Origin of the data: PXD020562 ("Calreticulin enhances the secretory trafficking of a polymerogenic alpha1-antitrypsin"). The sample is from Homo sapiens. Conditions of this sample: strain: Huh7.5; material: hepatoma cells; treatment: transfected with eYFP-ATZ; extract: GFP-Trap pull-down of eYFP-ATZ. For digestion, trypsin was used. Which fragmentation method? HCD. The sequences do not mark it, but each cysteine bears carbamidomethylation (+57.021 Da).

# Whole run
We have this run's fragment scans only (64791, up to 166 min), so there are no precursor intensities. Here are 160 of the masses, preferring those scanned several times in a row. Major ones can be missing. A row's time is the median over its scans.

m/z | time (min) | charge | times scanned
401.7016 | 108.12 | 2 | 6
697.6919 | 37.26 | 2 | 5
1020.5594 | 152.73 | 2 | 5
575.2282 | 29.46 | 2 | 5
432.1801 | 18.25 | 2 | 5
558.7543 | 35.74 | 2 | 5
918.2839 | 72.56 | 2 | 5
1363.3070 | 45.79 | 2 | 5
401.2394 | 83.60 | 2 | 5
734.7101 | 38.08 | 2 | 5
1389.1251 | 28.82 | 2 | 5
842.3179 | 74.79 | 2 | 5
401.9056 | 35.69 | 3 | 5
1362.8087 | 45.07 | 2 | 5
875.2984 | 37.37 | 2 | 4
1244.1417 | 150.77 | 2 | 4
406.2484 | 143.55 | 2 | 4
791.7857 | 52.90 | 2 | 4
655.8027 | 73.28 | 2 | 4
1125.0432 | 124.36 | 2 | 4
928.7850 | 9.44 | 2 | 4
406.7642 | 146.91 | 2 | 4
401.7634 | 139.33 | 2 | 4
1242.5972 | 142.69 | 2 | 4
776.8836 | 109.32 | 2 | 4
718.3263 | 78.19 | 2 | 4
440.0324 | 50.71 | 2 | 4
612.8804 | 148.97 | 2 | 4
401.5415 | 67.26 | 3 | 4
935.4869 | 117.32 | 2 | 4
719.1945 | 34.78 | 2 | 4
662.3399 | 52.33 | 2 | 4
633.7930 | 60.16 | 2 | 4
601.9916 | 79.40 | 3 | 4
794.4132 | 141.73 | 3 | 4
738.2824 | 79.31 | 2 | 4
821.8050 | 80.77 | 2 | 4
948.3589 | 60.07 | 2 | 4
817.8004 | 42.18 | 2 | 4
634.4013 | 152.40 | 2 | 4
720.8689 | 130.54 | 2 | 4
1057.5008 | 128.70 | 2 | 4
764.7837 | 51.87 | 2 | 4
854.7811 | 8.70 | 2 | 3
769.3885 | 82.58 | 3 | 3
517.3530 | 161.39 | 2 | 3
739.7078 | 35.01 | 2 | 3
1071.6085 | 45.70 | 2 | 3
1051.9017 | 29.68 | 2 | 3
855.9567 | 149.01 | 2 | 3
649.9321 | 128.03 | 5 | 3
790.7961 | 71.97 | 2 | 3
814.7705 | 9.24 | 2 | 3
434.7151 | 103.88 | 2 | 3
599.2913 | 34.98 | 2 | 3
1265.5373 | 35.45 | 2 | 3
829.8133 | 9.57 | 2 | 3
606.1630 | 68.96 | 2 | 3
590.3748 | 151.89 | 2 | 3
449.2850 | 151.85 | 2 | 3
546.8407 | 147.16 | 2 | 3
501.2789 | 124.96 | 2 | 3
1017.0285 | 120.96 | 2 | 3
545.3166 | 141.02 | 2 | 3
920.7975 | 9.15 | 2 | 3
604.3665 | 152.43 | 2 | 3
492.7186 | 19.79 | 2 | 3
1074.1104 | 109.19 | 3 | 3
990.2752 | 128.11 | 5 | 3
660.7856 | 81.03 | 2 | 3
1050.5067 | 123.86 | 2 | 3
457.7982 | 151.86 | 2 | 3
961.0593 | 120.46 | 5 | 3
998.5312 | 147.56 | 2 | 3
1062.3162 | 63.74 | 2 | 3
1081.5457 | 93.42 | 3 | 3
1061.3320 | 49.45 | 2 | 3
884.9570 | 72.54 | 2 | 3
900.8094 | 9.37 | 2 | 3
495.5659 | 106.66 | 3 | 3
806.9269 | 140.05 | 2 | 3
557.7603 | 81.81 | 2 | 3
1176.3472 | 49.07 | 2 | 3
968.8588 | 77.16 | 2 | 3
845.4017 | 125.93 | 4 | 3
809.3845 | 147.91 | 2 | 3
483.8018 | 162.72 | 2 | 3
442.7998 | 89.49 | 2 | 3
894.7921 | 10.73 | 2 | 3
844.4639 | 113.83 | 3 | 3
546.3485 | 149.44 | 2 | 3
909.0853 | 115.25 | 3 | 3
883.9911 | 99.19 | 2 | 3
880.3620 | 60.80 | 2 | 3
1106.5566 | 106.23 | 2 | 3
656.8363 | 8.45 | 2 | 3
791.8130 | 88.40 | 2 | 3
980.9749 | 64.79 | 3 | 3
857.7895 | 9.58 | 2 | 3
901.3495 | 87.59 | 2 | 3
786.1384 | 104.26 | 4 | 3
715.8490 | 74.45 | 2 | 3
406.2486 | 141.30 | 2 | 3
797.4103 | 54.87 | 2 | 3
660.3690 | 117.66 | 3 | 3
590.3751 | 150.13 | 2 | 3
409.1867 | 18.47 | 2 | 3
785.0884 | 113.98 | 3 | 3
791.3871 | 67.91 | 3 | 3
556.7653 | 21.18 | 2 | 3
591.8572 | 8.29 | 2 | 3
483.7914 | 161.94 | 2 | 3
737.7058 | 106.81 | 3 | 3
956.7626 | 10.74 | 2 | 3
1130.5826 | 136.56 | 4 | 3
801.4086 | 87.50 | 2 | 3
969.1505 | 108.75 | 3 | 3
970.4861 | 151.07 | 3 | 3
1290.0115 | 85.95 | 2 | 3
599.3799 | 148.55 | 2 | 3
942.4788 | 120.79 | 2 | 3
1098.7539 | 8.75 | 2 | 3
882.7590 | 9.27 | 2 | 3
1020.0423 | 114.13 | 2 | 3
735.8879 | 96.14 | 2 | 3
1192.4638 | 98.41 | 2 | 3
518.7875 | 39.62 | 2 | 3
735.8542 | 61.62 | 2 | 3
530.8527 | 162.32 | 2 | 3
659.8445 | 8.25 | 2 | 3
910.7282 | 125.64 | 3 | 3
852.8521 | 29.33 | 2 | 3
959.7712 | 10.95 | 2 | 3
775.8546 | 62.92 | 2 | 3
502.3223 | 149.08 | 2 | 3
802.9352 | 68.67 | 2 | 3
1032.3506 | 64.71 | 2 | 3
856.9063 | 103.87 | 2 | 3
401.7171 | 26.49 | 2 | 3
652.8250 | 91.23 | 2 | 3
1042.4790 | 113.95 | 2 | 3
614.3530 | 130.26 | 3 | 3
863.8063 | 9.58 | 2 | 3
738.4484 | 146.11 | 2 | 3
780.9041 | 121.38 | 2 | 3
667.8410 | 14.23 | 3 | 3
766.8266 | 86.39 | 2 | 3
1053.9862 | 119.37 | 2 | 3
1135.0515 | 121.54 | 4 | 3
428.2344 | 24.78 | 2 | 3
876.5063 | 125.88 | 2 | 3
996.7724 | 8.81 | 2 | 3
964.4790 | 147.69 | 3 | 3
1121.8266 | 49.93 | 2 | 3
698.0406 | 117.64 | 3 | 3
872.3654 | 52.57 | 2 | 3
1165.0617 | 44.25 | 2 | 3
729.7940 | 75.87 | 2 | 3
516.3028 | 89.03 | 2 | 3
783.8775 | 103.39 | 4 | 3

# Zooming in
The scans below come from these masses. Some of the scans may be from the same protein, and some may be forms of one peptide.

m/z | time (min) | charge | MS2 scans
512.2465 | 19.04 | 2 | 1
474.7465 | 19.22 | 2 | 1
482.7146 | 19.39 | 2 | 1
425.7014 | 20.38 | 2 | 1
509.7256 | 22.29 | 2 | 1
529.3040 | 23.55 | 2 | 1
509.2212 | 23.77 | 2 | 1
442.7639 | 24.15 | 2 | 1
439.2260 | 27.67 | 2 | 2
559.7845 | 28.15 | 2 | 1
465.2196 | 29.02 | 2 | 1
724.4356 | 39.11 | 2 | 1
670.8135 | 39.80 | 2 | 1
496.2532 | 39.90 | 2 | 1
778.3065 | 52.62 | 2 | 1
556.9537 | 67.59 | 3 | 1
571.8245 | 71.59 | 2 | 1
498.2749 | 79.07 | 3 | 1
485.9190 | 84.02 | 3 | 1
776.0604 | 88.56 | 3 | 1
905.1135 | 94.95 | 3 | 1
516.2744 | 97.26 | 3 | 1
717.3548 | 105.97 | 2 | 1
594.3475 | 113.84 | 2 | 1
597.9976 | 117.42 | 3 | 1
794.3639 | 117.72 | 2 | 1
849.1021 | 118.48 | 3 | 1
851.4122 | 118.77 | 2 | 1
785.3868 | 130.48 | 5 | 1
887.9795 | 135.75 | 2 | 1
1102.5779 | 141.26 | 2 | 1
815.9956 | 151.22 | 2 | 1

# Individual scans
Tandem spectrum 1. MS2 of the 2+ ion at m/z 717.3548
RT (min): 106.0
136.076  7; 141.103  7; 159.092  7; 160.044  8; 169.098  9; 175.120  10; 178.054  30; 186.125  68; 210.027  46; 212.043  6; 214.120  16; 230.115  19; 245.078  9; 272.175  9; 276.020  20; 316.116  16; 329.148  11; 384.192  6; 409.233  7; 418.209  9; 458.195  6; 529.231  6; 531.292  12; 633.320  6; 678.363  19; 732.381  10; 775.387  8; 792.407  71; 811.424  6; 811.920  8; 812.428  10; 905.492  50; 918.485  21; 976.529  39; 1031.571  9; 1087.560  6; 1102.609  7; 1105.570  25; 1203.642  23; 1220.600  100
Fragment annotation:
y1 175.120
a2 186.125
b2 214.120
DE internal 245.078
DEA internal 316.116
b3 329.148
y3 418.209
b4 458.195
b5 529.231
y4 531.292
y5 678.363
y6-NH3 775.387
y6 792.407
y7 905.492
y8 976.529
y9-H2O 1087.560
y9 1105.570
y10 1220.600
Putative peptide: NVDEAINFINER
Est. probability: 99%
Not ruled out: none
Source protein: Aldehyde dehydrogenase family 3 member A2 (ALDH3A2, P51648)

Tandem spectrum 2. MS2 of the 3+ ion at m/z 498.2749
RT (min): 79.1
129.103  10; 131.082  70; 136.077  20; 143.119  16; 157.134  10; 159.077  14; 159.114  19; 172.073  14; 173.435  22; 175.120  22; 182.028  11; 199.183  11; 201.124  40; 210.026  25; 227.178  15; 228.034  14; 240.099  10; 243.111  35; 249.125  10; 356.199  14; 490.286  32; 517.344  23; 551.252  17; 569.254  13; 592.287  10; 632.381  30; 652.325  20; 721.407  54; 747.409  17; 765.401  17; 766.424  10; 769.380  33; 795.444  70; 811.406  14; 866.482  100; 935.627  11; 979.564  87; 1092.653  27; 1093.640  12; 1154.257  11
Fragment annotation:
a2 131.082
immonium Y 136.077
b2 159.077
NG internal 172.073
y1 175.120
IL-CO internal 199.183
IL internal 227.178
ANG internal 243.111
NGAI internal 356.199
y8++ 490.286
y4 517.344
y5 632.381
y6 795.444
y7 866.482
y8 979.564
y9 1092.653
Putative peptide: SANGAILAYDITKR
Est. probability: 99%
Not ruled out: none
Source protein: Ras-related protein Rab-43 (RAB43, Q86YS6)

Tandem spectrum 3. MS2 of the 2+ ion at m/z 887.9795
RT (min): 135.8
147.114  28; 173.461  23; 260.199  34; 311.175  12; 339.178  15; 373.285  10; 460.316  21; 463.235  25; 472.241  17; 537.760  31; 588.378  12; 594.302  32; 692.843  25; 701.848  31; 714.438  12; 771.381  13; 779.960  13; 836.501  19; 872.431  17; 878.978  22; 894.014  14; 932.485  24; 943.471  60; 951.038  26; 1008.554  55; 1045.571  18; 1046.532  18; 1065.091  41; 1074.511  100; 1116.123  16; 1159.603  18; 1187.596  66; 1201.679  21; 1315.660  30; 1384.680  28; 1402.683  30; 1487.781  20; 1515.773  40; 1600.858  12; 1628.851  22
Fragment annotation:
y1 147.114
y2 260.199
b3 339.178
y3 373.285
y4 460.316
b9-H2O++ 463.235
b9++ 472.241
b10++ 537.760
y5 588.378
b11++ 594.302
b13-H2O++ 692.843
b13++ 701.848
b7 771.381
b8 872.431
prec-H2O++ 878.978
b9 943.471
b10 1074.511
a11 1159.603
b11 1187.596
b12 1315.660
b13-H2O 1384.680
b13 1402.683
a14 1487.781
b14 1515.773
a15 1600.858
b15 1628.851
Putative peptide: (pyro)-QARPTYATAMLQSLLK
Est. probability: 99%
Not ruled out: none
Source protein: Unconventional myosin-VI (MYO6, Q9UM54)

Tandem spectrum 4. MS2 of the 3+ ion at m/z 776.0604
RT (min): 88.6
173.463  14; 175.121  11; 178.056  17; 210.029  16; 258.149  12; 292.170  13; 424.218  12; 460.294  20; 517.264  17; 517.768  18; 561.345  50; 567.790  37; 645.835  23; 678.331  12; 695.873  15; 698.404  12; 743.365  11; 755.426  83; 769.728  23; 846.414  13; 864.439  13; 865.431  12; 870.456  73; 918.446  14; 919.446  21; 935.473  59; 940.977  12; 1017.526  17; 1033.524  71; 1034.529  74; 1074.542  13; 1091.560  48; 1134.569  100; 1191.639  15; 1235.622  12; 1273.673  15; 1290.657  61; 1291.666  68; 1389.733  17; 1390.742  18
Fragment annotation: no assignments
Putative peptide: none found

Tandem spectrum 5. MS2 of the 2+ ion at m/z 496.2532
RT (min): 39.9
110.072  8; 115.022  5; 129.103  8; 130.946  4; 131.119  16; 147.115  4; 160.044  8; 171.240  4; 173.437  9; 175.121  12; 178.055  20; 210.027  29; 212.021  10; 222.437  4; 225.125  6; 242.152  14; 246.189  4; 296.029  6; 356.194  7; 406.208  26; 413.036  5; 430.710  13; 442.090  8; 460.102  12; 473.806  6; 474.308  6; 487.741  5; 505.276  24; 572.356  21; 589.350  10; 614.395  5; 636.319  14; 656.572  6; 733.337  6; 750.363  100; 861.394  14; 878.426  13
Fragment annotation:
y1 175.121
b2-NH3 225.125
b2 242.152
b3 356.194
y4 406.208
y8-H2O++ 430.710
prec-NH3++ 487.741
y5 505.276
y6 636.319
y7-NH3 733.337
y7 750.363
y8-NH3 861.394
y8 878.426
Putative peptide: IQNMVSSGR
Est. probability: 99%
Not ruled out: none
Source protein: Monofunctional C1-tetrahydrofolate synthase, mitochondrial (MTHFD1L, Q6UB35)

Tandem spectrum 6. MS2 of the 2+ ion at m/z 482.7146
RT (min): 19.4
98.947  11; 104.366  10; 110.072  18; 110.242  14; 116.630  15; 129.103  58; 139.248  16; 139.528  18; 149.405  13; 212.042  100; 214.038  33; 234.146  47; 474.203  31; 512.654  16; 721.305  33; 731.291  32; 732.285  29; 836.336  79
Fragment annotation:
y1-H2O 129.103
y2 234.146
prec-NH3++ 474.203
y6 721.305
b6 731.291
y7 836.336
Putative peptide: KDEENDSK
Est. probability: 90%
Not ruled out: none
Source protein: Cytoplasmic dynein 1 intermediate chain 2 (DYNC1I2, Q13409)

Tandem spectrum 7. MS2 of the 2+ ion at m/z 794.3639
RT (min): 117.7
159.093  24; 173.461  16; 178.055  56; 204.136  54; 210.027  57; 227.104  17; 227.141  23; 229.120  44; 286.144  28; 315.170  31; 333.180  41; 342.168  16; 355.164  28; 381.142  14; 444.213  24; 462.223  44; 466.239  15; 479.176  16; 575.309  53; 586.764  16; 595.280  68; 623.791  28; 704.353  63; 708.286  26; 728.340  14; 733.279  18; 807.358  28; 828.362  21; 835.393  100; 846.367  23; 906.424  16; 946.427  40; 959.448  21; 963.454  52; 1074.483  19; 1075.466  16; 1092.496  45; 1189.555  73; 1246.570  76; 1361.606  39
Fragment annotation:
y2 204.136
PE internal 227.104
b2 227.141
LD internal 229.120
LDG internal 286.144
y3-H2O 315.170
y3 333.180
b3 342.168
PEQ internal 355.164
y4-H2O 444.213
y4 462.223
y5 575.309
y10-NH3++ 586.764
y10++ 595.280
y11++ 623.791
y6 704.353
PEQMEL internal 728.340
y7 835.393
y8-NH3 946.427
y8 963.454
y9-H2O 1074.483
y9-NH3 1075.466
y9 1092.496
y10 1189.555
y11 1246.570
y12 1361.606
Putative peptide: (ac)-ALDGPEQMELEEGK
Est. probability: 99%
Not ruled out: none
Source protein: 26S proteasome regulatory subunit 8 (PSMC5, P62195)

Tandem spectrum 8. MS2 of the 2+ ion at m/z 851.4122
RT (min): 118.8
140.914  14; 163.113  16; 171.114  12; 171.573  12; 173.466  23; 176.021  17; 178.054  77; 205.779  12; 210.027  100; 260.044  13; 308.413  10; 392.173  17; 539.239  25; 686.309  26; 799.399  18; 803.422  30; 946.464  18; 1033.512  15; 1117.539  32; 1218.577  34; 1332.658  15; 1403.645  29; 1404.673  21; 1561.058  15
Fragment annotation:
b2 171.114
y3 392.173
y4 539.239
y5 686.309
y6 799.399
y7 946.464
y9 1117.539
y10 1218.577
y12 1403.645
Putative peptide: VAQGQTGNFLFFGCR
Est. probability: 99%
Not ruled out: none
Source protein: NADPH-dependent diflavin oxidoreductase 1 (NDOR1, Q9UHB4)

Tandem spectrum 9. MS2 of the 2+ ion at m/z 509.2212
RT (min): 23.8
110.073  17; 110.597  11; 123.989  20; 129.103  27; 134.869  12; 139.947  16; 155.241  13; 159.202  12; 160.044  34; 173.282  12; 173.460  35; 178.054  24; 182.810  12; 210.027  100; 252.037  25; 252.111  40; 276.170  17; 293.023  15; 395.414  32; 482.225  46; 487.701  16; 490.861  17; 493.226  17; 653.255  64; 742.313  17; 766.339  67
Fragment annotation:
immonium H 110.073
b3 252.111
y4 493.226
y5 653.255
y6 766.339
Putative peptide: GGHLCSCAR
Est. probability: 90%
Not ruled out: none
Source protein: Prolow-density lipoprotein receptor-related protein 1 (LRP1, Q07954)

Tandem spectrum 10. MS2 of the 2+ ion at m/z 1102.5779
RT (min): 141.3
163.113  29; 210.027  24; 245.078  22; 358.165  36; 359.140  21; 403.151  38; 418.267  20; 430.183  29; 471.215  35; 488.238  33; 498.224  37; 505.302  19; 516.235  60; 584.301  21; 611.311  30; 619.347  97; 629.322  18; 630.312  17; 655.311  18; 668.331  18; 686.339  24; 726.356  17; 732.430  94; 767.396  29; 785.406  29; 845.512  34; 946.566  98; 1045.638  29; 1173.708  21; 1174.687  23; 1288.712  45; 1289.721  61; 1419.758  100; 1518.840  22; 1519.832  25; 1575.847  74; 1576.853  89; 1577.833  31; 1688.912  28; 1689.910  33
Fragment annotation:
DE internal 245.078
DEL internal 358.165
b4 403.151
y4 418.267
a5 488.238
b5-H2O 498.224
y5 505.302
b5 516.235
b6-H2O 611.311
y6 619.347
b6 629.322
b7-H2O 668.331
b7 686.339
y7 732.430
b8-H2O 767.396
b8 785.406
y8 845.512
y9 946.566
y10 1045.638
y11 1173.708
y12 1288.712
y12 13C 1289.721
y13 1419.758
y14 1518.840
y14 13C 1519.832
y15 1575.847
y15 13C 1576.853
y16 1688.912
y16 13C 1689.910
Putative peptide: GTDELLGVMDQVTIINSTLGK
Est. probability: 99%
Not ruled out: none
Source protein: 2-amino-3-ketobutyrate coenzyme A ligase, mitochondrial (GCAT, O75600)

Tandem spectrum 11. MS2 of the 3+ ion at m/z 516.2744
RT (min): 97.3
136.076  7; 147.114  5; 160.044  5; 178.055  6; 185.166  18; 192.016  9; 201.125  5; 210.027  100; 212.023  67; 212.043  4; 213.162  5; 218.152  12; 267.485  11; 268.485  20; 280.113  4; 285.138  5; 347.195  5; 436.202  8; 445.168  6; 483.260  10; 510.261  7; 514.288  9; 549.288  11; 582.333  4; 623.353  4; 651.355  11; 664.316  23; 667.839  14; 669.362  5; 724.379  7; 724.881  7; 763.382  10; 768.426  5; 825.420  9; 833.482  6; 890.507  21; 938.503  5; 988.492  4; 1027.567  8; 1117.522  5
Fragment annotation:
immonium Y 136.076
y1 147.114
a2 185.166
y2-NH3 201.125
b2 213.162
y2 218.152
y3 347.195
CFH internal 445.168
y12+++ 483.260
y4 510.261
y9++ 514.288
y11++ 667.839
y12++ 724.379
y12++ 13C 724.881
y7 833.482
y8 890.507
y9 1027.567
Putative peptide: VLCFHGPLLYEAK
Est. probability: 99%
Not ruled out: none
Source protein: Isoform 2 of Mortality factor 4-like protein 1 (MORF4L1, Q9UBU8-2) (or a close relative)

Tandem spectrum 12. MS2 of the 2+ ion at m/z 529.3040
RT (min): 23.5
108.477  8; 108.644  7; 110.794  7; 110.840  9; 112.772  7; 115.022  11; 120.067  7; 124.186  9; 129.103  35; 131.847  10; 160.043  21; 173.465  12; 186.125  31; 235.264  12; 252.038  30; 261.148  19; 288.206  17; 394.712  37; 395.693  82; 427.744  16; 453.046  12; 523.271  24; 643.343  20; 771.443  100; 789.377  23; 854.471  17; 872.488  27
Fragment annotation:
y1-H2O 129.103
b2 186.125
b9++ 427.744
y7 643.343
y8 771.443
b9 854.471
y9 872.488
Putative peptide: KGTKAPQ(deam)AAGK
Est. probability: 50%
Not ruled out: something unlisted [50%]
Source protein: Obg-like ATPase 1 (OLA1, Q9NTK5), if the peptide is right

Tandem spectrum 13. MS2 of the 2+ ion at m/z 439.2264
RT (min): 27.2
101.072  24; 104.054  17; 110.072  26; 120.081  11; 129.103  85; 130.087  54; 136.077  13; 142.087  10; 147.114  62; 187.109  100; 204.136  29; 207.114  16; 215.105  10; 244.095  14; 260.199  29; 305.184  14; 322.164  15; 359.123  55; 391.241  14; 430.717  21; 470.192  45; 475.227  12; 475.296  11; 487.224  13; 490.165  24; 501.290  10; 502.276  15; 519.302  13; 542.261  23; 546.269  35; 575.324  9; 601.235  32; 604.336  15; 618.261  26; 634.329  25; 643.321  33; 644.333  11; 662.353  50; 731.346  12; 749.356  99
Fragment annotation:
immonium Q 101.072
immonium M 104.054
y1-H2O 129.103
y1-NH3 130.087
y1 147.114
DQ internal 244.095
y2 260.199
DDQ internal 359.123
y3 391.241
prec-NH3++ 430.717
b4-NH3 470.192
b4 487.224
DDQM internal 490.165
y4-H2O 501.290
y4-NH3 502.276
y4 519.302
b5-NH3 601.235
b5 618.261
y5 634.329
b6 731.346
y6 749.356
Putative peptide: KDDQMLK
Est. probability: 99%
Not ruled out: none
Source protein: Importin subunit alpha-1 (KPNA2, P52292)

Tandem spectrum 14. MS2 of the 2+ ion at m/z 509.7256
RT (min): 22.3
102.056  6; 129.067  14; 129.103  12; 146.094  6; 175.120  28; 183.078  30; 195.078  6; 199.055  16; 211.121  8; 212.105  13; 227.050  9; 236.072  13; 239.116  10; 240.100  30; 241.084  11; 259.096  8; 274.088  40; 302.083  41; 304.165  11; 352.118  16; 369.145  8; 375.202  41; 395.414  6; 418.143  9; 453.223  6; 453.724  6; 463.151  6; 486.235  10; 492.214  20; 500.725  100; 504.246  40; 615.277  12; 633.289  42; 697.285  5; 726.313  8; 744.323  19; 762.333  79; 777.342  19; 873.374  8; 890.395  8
Fragment annotation:
immonium E 102.056
y1 175.120
b2-H2O 239.116
b2-NH3 240.100
EE-H2O internal 241.084
EE internal 259.096
y2 304.165
b3-NH3 369.145
y3 375.202
y4-H2O 486.235
prec-H2O++ 500.725
y4 504.246
y5-H2O 615.277
y5 633.289
b6-H2O 697.285
y6-H2O 744.323
y6 762.333
y7-NH3 873.374
y7 890.395
Putative peptide: QQEEEAER
Est. probability: 99%
Not ruled out: none
Source protein: Unconventional myosin-VI (MYO6, Q9UM54)

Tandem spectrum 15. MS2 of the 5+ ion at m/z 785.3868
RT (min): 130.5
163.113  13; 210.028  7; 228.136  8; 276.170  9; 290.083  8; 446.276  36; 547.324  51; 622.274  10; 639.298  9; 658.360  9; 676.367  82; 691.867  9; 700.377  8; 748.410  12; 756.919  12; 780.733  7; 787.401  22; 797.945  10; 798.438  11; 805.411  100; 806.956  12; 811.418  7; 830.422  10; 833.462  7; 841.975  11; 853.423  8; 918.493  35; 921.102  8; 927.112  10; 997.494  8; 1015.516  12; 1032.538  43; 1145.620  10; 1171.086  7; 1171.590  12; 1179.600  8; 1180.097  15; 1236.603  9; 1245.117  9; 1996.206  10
Fragment annotation:
LN internal 228.136
y2 276.170
CE internal 290.083
y4 446.276
y5 547.324
b5-NH3 622.274
b5 639.298
y6-H2O 658.360
y6 676.367
b12-NH3++ 691.867
b12++ 700.377
b13-NH3++ 748.410
b13++ 756.919
y7-H2O 787.401
b14-NH3++ 797.945
y7 805.411
b22+++ 830.422
b15-NH3++ 833.462
b15++ 841.975
y8 918.493
y9-NH3 1015.516
y9 1032.538
y10 1145.620
b21-NH3++ 1171.086
b21-NH3++ 13C 1171.590
b21++ 1179.600
b21++ 13C 1180.097
b22-NH3++ 1236.603
b22++ 1245.117
Putative peptide: QMELHPDKPPILLVAGKDDMEMCELNLEETGLTR
Est. probability: 90%
Not ruled out: none
Source protein: Unconventional myosin-VI (MYO6, Q9UM54)

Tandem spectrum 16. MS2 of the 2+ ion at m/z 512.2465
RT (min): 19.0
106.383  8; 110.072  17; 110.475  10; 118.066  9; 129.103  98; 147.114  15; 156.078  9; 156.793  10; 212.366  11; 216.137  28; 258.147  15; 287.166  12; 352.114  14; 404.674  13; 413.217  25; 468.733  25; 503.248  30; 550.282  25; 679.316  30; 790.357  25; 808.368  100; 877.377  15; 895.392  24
Fragment annotation:
immonium H 110.072
y1-H2O 129.103
y1 147.114
b2 216.137
y2-H2O 258.147
y3 413.217
y7++ 468.733
prec-H2O++ 503.248
y4 550.282
y5 679.316
y6-H2O 790.357
y6 808.368
b7 877.377
Putative peptide: SKEEHHEK
Est. probability: 99%
Not ruled out: none
Source protein: Small ribosomal subunit protein bS1m (MRPS28, Q9Y2Q9)

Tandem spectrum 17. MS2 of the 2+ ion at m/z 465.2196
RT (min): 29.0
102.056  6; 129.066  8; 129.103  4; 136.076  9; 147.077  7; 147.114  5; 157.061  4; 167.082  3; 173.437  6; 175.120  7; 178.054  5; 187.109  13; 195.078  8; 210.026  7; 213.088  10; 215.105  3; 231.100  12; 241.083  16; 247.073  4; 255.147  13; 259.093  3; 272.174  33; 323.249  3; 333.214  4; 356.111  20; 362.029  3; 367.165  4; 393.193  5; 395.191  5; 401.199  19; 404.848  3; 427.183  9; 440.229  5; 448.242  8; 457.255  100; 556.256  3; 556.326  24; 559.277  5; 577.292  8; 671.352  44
Fragment annotation:
a1 102.056
y1 175.120
DV-CO internal 187.109
DV internal 215.105
a2 231.100
b2-H2O 241.083
y2-NH3 255.147
b2 259.093
y2 272.174
b3-H2O 356.111
y4-NH3 440.229
y4 457.255
y5 556.326
y6 671.352
Putative peptide: EEDVGQPR
Est. probability: 99%
Not ruled out: none
Source protein: Diphosphomevalonate decarboxylase (MVD, P53602)

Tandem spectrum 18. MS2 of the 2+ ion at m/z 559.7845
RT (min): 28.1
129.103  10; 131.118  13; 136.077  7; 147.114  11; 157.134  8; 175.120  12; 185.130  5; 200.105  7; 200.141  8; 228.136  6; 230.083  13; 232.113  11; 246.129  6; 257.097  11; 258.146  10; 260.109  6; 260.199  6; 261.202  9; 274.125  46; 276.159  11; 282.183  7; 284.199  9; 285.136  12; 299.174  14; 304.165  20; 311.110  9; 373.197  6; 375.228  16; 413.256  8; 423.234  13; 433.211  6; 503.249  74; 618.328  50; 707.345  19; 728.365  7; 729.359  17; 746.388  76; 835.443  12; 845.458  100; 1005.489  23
Fragment annotation:
y1 175.120
VQ-CO internal 200.141
VQ internal 228.136
CV-CO internal 232.113
a2 246.129
KE internal 258.146
CV internal 260.109
b2 274.125
y2 304.165
b3 373.197
VQGK internal 413.256
y7++ 423.234
y3 433.211
y8++ 503.249
y5 618.328
y6-NH3 729.359
y6 746.388
y7 845.458
y8 1005.489
Putative peptide: ICVQGKEER
Est. probability: 99%
Not ruled out: none
Source protein: Unconventional myosin-VI (MYO6, Q9UM54)

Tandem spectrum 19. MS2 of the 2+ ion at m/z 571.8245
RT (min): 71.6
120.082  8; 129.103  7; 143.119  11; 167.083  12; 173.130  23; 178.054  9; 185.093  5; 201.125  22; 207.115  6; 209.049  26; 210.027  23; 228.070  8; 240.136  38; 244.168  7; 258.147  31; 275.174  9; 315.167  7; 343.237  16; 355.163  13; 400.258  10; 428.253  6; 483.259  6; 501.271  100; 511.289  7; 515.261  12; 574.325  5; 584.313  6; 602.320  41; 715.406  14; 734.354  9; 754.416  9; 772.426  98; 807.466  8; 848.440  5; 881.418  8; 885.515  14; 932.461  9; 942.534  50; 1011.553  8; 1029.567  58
Fragment annotation:
y1-H2O 129.103
a2 173.130
b2 201.125
b3-H2O 240.136
b3 258.147
y2 275.174
SGLG internal 315.167
PEQ internal 355.163
a5 400.258
b5 428.253
y4-H2O 483.259
y4 501.271
y5-H2O 584.313
y5 602.320
y6 715.406
y7-H2O 754.416
y7 772.426
y8 885.515
y9 942.534
y10-H2O 1011.553
y10 1029.567
Putative peptide: ISGLGLTPEQK
Est. probability: 99%
Not ruled out: none
Source protein: Apoptosis-inducing factor 1, mitochondrial (AIFM1, O95831)

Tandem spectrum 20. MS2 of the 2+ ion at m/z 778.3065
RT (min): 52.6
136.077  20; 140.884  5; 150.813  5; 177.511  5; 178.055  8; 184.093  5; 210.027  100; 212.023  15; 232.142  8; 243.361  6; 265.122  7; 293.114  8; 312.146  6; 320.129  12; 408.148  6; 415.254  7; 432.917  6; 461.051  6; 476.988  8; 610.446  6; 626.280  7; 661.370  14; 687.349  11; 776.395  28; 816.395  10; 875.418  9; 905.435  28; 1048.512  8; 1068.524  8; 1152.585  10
Fragment annotation: no assignments
Putative peptide: none found

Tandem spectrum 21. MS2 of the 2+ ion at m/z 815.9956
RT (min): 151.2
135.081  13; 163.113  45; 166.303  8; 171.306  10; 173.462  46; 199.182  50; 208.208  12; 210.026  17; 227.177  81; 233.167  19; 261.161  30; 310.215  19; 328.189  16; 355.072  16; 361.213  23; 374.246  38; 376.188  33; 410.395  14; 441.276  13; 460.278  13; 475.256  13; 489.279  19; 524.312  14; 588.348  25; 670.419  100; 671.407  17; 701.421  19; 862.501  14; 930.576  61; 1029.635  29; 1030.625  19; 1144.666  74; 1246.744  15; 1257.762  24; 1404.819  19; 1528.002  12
Fragment annotation:
a2 199.182
b2 227.177
LF-CO internal 233.167
LF internal 261.161
PLV internal 310.215
LDV internal 328.189
y3 361.213
b3 374.246
FLD internal 376.188
LDVL internal 441.276
y4 460.278
FLDV internal 475.256
PLVVD internal 524.312
y6 670.419
b6 701.421
y8 930.576
y9 1029.635
y10 1144.666
y11 1257.762
y12 1404.819
Putative peptide: ILFLDVLFPLVVDK
Est. probability: 99%
Not ruled out: none
Source protein: UDP-glucose:glycoprotein glucosyltransferase 1 (UGGT1, Q9NYU2)

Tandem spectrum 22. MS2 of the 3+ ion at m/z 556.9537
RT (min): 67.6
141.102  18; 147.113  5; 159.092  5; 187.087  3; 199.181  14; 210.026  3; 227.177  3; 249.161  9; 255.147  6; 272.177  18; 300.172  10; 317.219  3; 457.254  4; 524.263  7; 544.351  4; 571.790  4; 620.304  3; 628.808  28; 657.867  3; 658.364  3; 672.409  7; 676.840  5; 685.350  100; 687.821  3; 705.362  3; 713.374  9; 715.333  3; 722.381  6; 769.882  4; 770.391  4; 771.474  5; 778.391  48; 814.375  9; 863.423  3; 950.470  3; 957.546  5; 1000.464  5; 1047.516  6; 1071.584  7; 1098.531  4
Fragment annotation:
immonium W 159.092
y2-NH3 255.147
y2 272.177
b2 300.172
y4 457.254
y10++ 571.790
y11-NH3++ 620.304
y11++ 628.808
y12-NH3++ 676.840
y12++ 685.350
y13-NH3++ 769.882
y13++ 778.391
Putative peptide: IWLNGREEDVGQPR
Est. probability: 90%
Not ruled out: none
Source protein: Diphosphomevalonate decarboxylase (MVD, P53602)

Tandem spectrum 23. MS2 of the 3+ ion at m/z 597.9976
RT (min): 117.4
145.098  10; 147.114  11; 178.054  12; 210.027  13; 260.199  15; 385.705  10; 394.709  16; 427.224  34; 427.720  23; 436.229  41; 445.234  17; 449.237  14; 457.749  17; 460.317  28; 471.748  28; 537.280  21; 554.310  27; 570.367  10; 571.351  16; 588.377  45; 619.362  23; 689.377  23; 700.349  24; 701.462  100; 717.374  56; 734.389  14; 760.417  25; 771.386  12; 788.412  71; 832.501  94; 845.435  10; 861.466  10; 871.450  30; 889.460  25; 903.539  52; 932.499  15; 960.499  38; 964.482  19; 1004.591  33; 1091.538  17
Against scan 3, the neutral mass is about 17.03 Da heavier. The peaks in common include that scan's y1, y2, y4 and y5. Shifted by that mass: that scan's b7 to 788.412, b8 to 889.460, b9 to 960.499, b10 to 1091.538.
Fragment annotation:
y1 147.114
y2 260.199
b7-H2O++ 385.705
b7++ 394.709
b8++ 445.234
y4 460.317
b9-H2O++ 471.748
b5-NH3 537.280
b5 554.310
y5-H2O 570.367
y5-NH3 571.351
y5 588.377
a6 689.377
b6-NH3 700.349
y6 701.462
b6 717.374
a7 760.417
b7-NH3 771.386
b7 788.412
y7 832.501
a8 861.466
b8-H2O 871.450
b8 889.460
y8 903.539
a9 932.499
b9 960.499
y9 1004.591
b10 1091.538
Putative peptide: QARPTYATAMLQSLLK
Est. probability: 99%
Not ruled out: none
Source protein: Unconventional myosin-VI (MYO6, Q9UM54)

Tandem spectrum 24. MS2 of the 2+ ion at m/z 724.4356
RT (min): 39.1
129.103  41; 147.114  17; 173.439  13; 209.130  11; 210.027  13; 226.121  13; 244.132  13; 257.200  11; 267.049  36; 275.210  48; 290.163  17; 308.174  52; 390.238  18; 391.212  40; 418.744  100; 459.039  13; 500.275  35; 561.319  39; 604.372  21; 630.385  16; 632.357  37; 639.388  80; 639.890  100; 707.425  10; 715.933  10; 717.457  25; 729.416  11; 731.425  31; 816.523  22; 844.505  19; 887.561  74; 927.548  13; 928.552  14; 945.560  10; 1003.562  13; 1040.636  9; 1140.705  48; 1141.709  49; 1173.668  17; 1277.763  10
Fragment annotation:
y1-H2O 129.103
y1 147.114
y5 604.372
prec-NH3++ 715.933
y6 717.457
b7 844.505
b8-H2O 927.548
b8-H2O 13C 928.552
Putative peptide: KLFVQDLTTRVK
Est. probability: 90%
Not ruled out: none
Source protein: Kinesin heavy chain isoform 5C (KIF5C, O60282)

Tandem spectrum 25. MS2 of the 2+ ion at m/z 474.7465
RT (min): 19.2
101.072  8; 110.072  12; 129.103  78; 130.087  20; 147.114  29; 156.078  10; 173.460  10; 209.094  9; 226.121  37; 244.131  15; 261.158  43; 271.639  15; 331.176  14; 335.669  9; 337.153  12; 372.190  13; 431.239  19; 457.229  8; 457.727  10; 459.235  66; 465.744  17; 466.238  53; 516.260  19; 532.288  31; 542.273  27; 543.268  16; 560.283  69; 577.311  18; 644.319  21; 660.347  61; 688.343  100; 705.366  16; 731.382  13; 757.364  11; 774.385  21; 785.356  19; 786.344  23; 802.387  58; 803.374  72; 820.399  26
Fragment annotation:
immonium Q 101.072
y1-H2O 129.103
y1-NH3 130.087
y1 147.114
y2-NH3 244.131
y2 261.158
b5-H2O++ 271.639
b3 331.176
b6-H2O++ 335.669
y3-NH3 372.190
a4 431.239
b4 459.235
prec-H2O++ 465.744
prec-NH3++ 466.238
a5 532.288
b5-H2O 542.273
b5 560.283
a6 660.347
b6 688.343
y7-H2O 774.385
b7-NH3 785.356
b7 802.387
Putative peptide: RSSQTQNK
Est. probability: 99%
Not ruled out: none
Source protein: Protein SET (SET, Q01105) (or a close relative)

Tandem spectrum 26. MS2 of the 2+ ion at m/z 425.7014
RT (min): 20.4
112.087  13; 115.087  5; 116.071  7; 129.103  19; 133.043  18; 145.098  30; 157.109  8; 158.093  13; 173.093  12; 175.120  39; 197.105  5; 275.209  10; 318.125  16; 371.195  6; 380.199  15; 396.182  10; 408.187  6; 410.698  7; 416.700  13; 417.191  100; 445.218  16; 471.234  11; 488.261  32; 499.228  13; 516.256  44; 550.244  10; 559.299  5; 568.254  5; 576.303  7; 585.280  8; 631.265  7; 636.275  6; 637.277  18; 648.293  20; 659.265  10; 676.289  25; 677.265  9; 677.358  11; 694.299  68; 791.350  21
Fragment annotation:
immonium R-NH3 112.087
immonium C(cam) 133.043
y1-H2O 157.109
y1-NH3 158.093
y1 175.120
b2-NH3 197.105
y2-NH3 318.125
prec-H2O++ 416.700
prec-NH3++ 417.191
b5 445.218
a6 488.261
b6-NH3 499.228
b6 516.256
y5 550.244
y6 637.277
a7 648.293
b7-NH3 659.265
b7 676.289
y7-NH3 677.265
y7 694.299
Putative peptide: RGSGSACR
Est. probability: 99%
Not ruled out: none
Source protein: Diphosphomevalonate decarboxylase (MVD, P53602)

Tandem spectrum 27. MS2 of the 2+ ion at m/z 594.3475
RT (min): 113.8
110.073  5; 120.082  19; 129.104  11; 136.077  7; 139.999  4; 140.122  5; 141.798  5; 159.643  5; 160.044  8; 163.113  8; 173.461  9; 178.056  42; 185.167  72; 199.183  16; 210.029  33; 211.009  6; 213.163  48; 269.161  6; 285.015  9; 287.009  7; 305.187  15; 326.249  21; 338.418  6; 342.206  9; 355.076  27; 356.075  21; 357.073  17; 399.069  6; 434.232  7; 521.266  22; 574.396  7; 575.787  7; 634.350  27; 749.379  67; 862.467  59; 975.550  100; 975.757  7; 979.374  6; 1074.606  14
Fragment annotation:
y1-H2O 129.104
a2 185.167
b2 213.163
y3 305.187
b3 326.249
LLD internal 342.206
y4 434.232
y5 521.266
y6 634.350
y7 749.379
y8 862.467
y9 975.550
Putative peptide: LVLLDLSEGTK
Est. probability: 99%
Not ruled out: none
Source protein: Ubiquitin-conjugating enzyme E2 variant 3 (UEVLD, Q8IX04)

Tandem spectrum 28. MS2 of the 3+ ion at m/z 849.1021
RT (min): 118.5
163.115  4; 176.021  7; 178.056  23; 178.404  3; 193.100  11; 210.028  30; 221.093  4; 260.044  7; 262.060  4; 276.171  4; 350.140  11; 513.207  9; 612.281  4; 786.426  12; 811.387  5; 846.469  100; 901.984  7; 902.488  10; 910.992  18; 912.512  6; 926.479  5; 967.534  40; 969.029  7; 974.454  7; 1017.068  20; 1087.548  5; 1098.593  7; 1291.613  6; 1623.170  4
Fragment annotation:
a2 193.100
b2 221.093
y2 276.171
b3 350.140
b4 513.207
b5 612.281
y6 786.426
y15++ 846.469
y16-H2O++ 901.984
y16-NH3++ 902.488
y16++ 910.992
y17++ 967.534
y18++ 1017.068
y19++ 1098.593
Putative peptide: GYEYVLEPSPVSLPLDRPQETR
Est. probability: 90%
Not ruled out: none
Source protein: RCC1-like G exchanging factor-like protein (RCC1L, Q96I51)

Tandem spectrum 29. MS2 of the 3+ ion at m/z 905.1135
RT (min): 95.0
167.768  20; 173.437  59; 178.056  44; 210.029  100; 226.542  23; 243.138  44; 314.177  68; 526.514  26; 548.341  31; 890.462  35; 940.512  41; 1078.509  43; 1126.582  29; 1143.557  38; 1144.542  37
Fragment annotation:
b2 243.138
b3 314.177
y16++ 890.462
y9 940.512
y20++ 1143.557
Putative peptide: LEALMCTNPEIKQEDPTNVGPEVK isolated at M+1
Est. probability: 60%
Not ruled out: something unlisted [40%]
Source protein: Constitutive coactivator of peroxisome proliferator-activated receptor gamma (FAM120B, Q96EK7), if the peptide is right

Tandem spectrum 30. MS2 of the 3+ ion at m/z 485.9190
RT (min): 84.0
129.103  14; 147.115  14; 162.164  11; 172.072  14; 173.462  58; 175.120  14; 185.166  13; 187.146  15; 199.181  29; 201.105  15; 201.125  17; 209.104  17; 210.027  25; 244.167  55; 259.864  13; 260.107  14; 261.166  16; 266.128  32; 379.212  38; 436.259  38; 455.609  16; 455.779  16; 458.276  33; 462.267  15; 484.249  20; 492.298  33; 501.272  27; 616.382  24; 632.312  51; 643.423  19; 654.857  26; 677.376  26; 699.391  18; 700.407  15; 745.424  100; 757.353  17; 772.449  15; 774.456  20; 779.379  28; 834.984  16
Fragment annotation:
y1-H2O 129.103
y1 147.115
b2 209.104
y2 244.167
b3 266.128
b4 379.212
y4-NH3 484.249
b5 492.298
y4 501.272
y5 632.312
b7 677.376
y6 779.379
Putative peptide: AHGLIGQFMQEPK
Est. probability: 99%
Not ruled out: none
Source protein: Inter-alpha-trypsin inhibitor heavy chain H2 (ITIH2, P19823)

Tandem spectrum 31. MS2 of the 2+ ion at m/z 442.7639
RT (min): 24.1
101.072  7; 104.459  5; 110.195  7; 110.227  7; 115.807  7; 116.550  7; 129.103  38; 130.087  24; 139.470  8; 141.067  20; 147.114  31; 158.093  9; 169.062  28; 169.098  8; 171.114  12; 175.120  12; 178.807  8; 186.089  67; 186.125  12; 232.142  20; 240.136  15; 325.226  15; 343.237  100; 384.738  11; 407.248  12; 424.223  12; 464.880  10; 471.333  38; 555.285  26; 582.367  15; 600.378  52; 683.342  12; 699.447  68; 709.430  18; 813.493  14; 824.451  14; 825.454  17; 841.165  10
Fragment annotation:
y1-H2O 129.103
y1-NH3 130.087
y1 147.114
a2 158.093
b2-NH3 169.062
b2 186.089
y3-H2O 325.226
y3 343.237
y7++ 407.248
y4 471.333
y5-H2O 582.367
y5 600.378
y6 699.447
y7 813.493
Putative peptide: ANVEKPVK
Est. probability: 99%
Not ruled out: none
Source protein: Golgi reassembly-stacking protein 2 (GORASP2, Q9H8Y8) (or a close relative)

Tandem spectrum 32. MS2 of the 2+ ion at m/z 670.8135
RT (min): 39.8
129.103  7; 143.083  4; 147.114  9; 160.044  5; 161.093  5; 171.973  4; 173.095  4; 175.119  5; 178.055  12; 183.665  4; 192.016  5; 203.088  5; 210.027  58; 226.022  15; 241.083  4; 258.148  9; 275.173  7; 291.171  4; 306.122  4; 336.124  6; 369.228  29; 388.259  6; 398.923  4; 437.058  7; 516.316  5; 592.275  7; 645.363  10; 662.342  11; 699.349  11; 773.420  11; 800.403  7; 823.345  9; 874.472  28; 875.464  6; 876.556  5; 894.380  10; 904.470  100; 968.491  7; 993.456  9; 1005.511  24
Fragment annotation:
y1-H2O 129.103
y1 147.114
a2 161.093
y2-NH3 258.148
y2 275.173
b3 336.124
y3 388.259
y4 516.316
y5 645.363
y6 773.420
y7 874.472
y8 1005.511
Putative peptide: STM(ox)MTQEQIQK
Est. probability: 99%
Not ruled out: none
Source protein: Unconventional myosin-VI (MYO6, Q9UM54)

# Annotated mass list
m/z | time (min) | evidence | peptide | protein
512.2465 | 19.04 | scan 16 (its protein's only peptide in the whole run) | SKEEHHEK | MRPS28 (rests on one peptide)
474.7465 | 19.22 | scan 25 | RSSQTQNK | SET (or a close relative)
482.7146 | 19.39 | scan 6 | KDEENDSK | DYNC1I2
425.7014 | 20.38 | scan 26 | RGSGSACR | MVD
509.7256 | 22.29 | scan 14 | QQEEEAER | MYO6
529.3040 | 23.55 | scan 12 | KGTKAPQ(deam)AAGK (only a guess) | OLA1, if the peptide is right
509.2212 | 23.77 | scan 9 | GGHLCSCAR | LRP1
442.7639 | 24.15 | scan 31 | ANVEKPVK | GORASP2 (or a close relative)
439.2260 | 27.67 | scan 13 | KDDQMLK | KPNA2
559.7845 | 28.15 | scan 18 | ICVQGKEER | MYO6
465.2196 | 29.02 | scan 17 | EEDVGQPR | MVD
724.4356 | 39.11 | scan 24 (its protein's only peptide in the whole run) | KLFVQDLTTRVK | KIF5C (rests on one peptide)
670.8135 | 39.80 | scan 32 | STM(ox)MTQEQIQK | MYO6
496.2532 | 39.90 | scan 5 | IQNMVSSGR | MTHFD1L
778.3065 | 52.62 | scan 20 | no label | -
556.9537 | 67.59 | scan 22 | IWLNGREEDVGQPR | MVD
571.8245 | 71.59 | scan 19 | ISGLGLTPEQK | AIFM1
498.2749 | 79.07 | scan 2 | SANGAILAYDITKR | RAB43
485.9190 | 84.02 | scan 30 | AHGLIGQFMQEPK | ITIH2
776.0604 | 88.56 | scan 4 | no label | -
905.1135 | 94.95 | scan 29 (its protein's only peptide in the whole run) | LEALMCTNPEIKQEDPTNVGPEVK isolated at M+1 (uncertain) | FAM120B, if the peptide is right (rests on one peptide)
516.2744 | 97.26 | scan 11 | VLCFHGPLLYEAK | MORF4L1 (or a close relative)
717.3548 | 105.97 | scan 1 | NVDEAINFINER | ALDH3A2
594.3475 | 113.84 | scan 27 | LVLLDLSEGTK | UEVLD
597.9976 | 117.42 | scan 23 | QARPTYATAMLQSLLK | MYO6
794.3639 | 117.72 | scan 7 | (ac)-ALDGPEQMELEEGK | PSMC5
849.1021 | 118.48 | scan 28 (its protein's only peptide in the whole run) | GYEYVLEPSPVSLPLDRPQETR | RCC1L (rests on one peptide)
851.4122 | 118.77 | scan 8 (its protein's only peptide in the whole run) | VAQGQTGNFLFFGCR | NDOR1 (rests on one peptide)
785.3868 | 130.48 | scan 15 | QMELHPDKPPILLVAGKDDMEMCELNLEETGLTR | MYO6
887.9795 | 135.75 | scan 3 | (pyro)-QARPTYATAMLQSLLK | MYO6
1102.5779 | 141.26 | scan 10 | GTDELLGVMDQVTIINSTLGK | GCAT
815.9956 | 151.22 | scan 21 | ILFLDVLFPLVVDK | UGGT1

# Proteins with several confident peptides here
- Scans 3, 14, 15, 18, 23 and 32: 5 peptides of Unconventional myosin-VI (MYO6, Q9UM54). These scans cover residues 235-243, 887-897, 918-925, 1214-1247 and 1279-1294 of its 1294 residues.
- Scans 17, 22 and 26: 3 peptides of Diphosphomevalonate decarboxylase (MVD, P53602). These scans cover residues 65-78 and 154-161 of its 400 residues.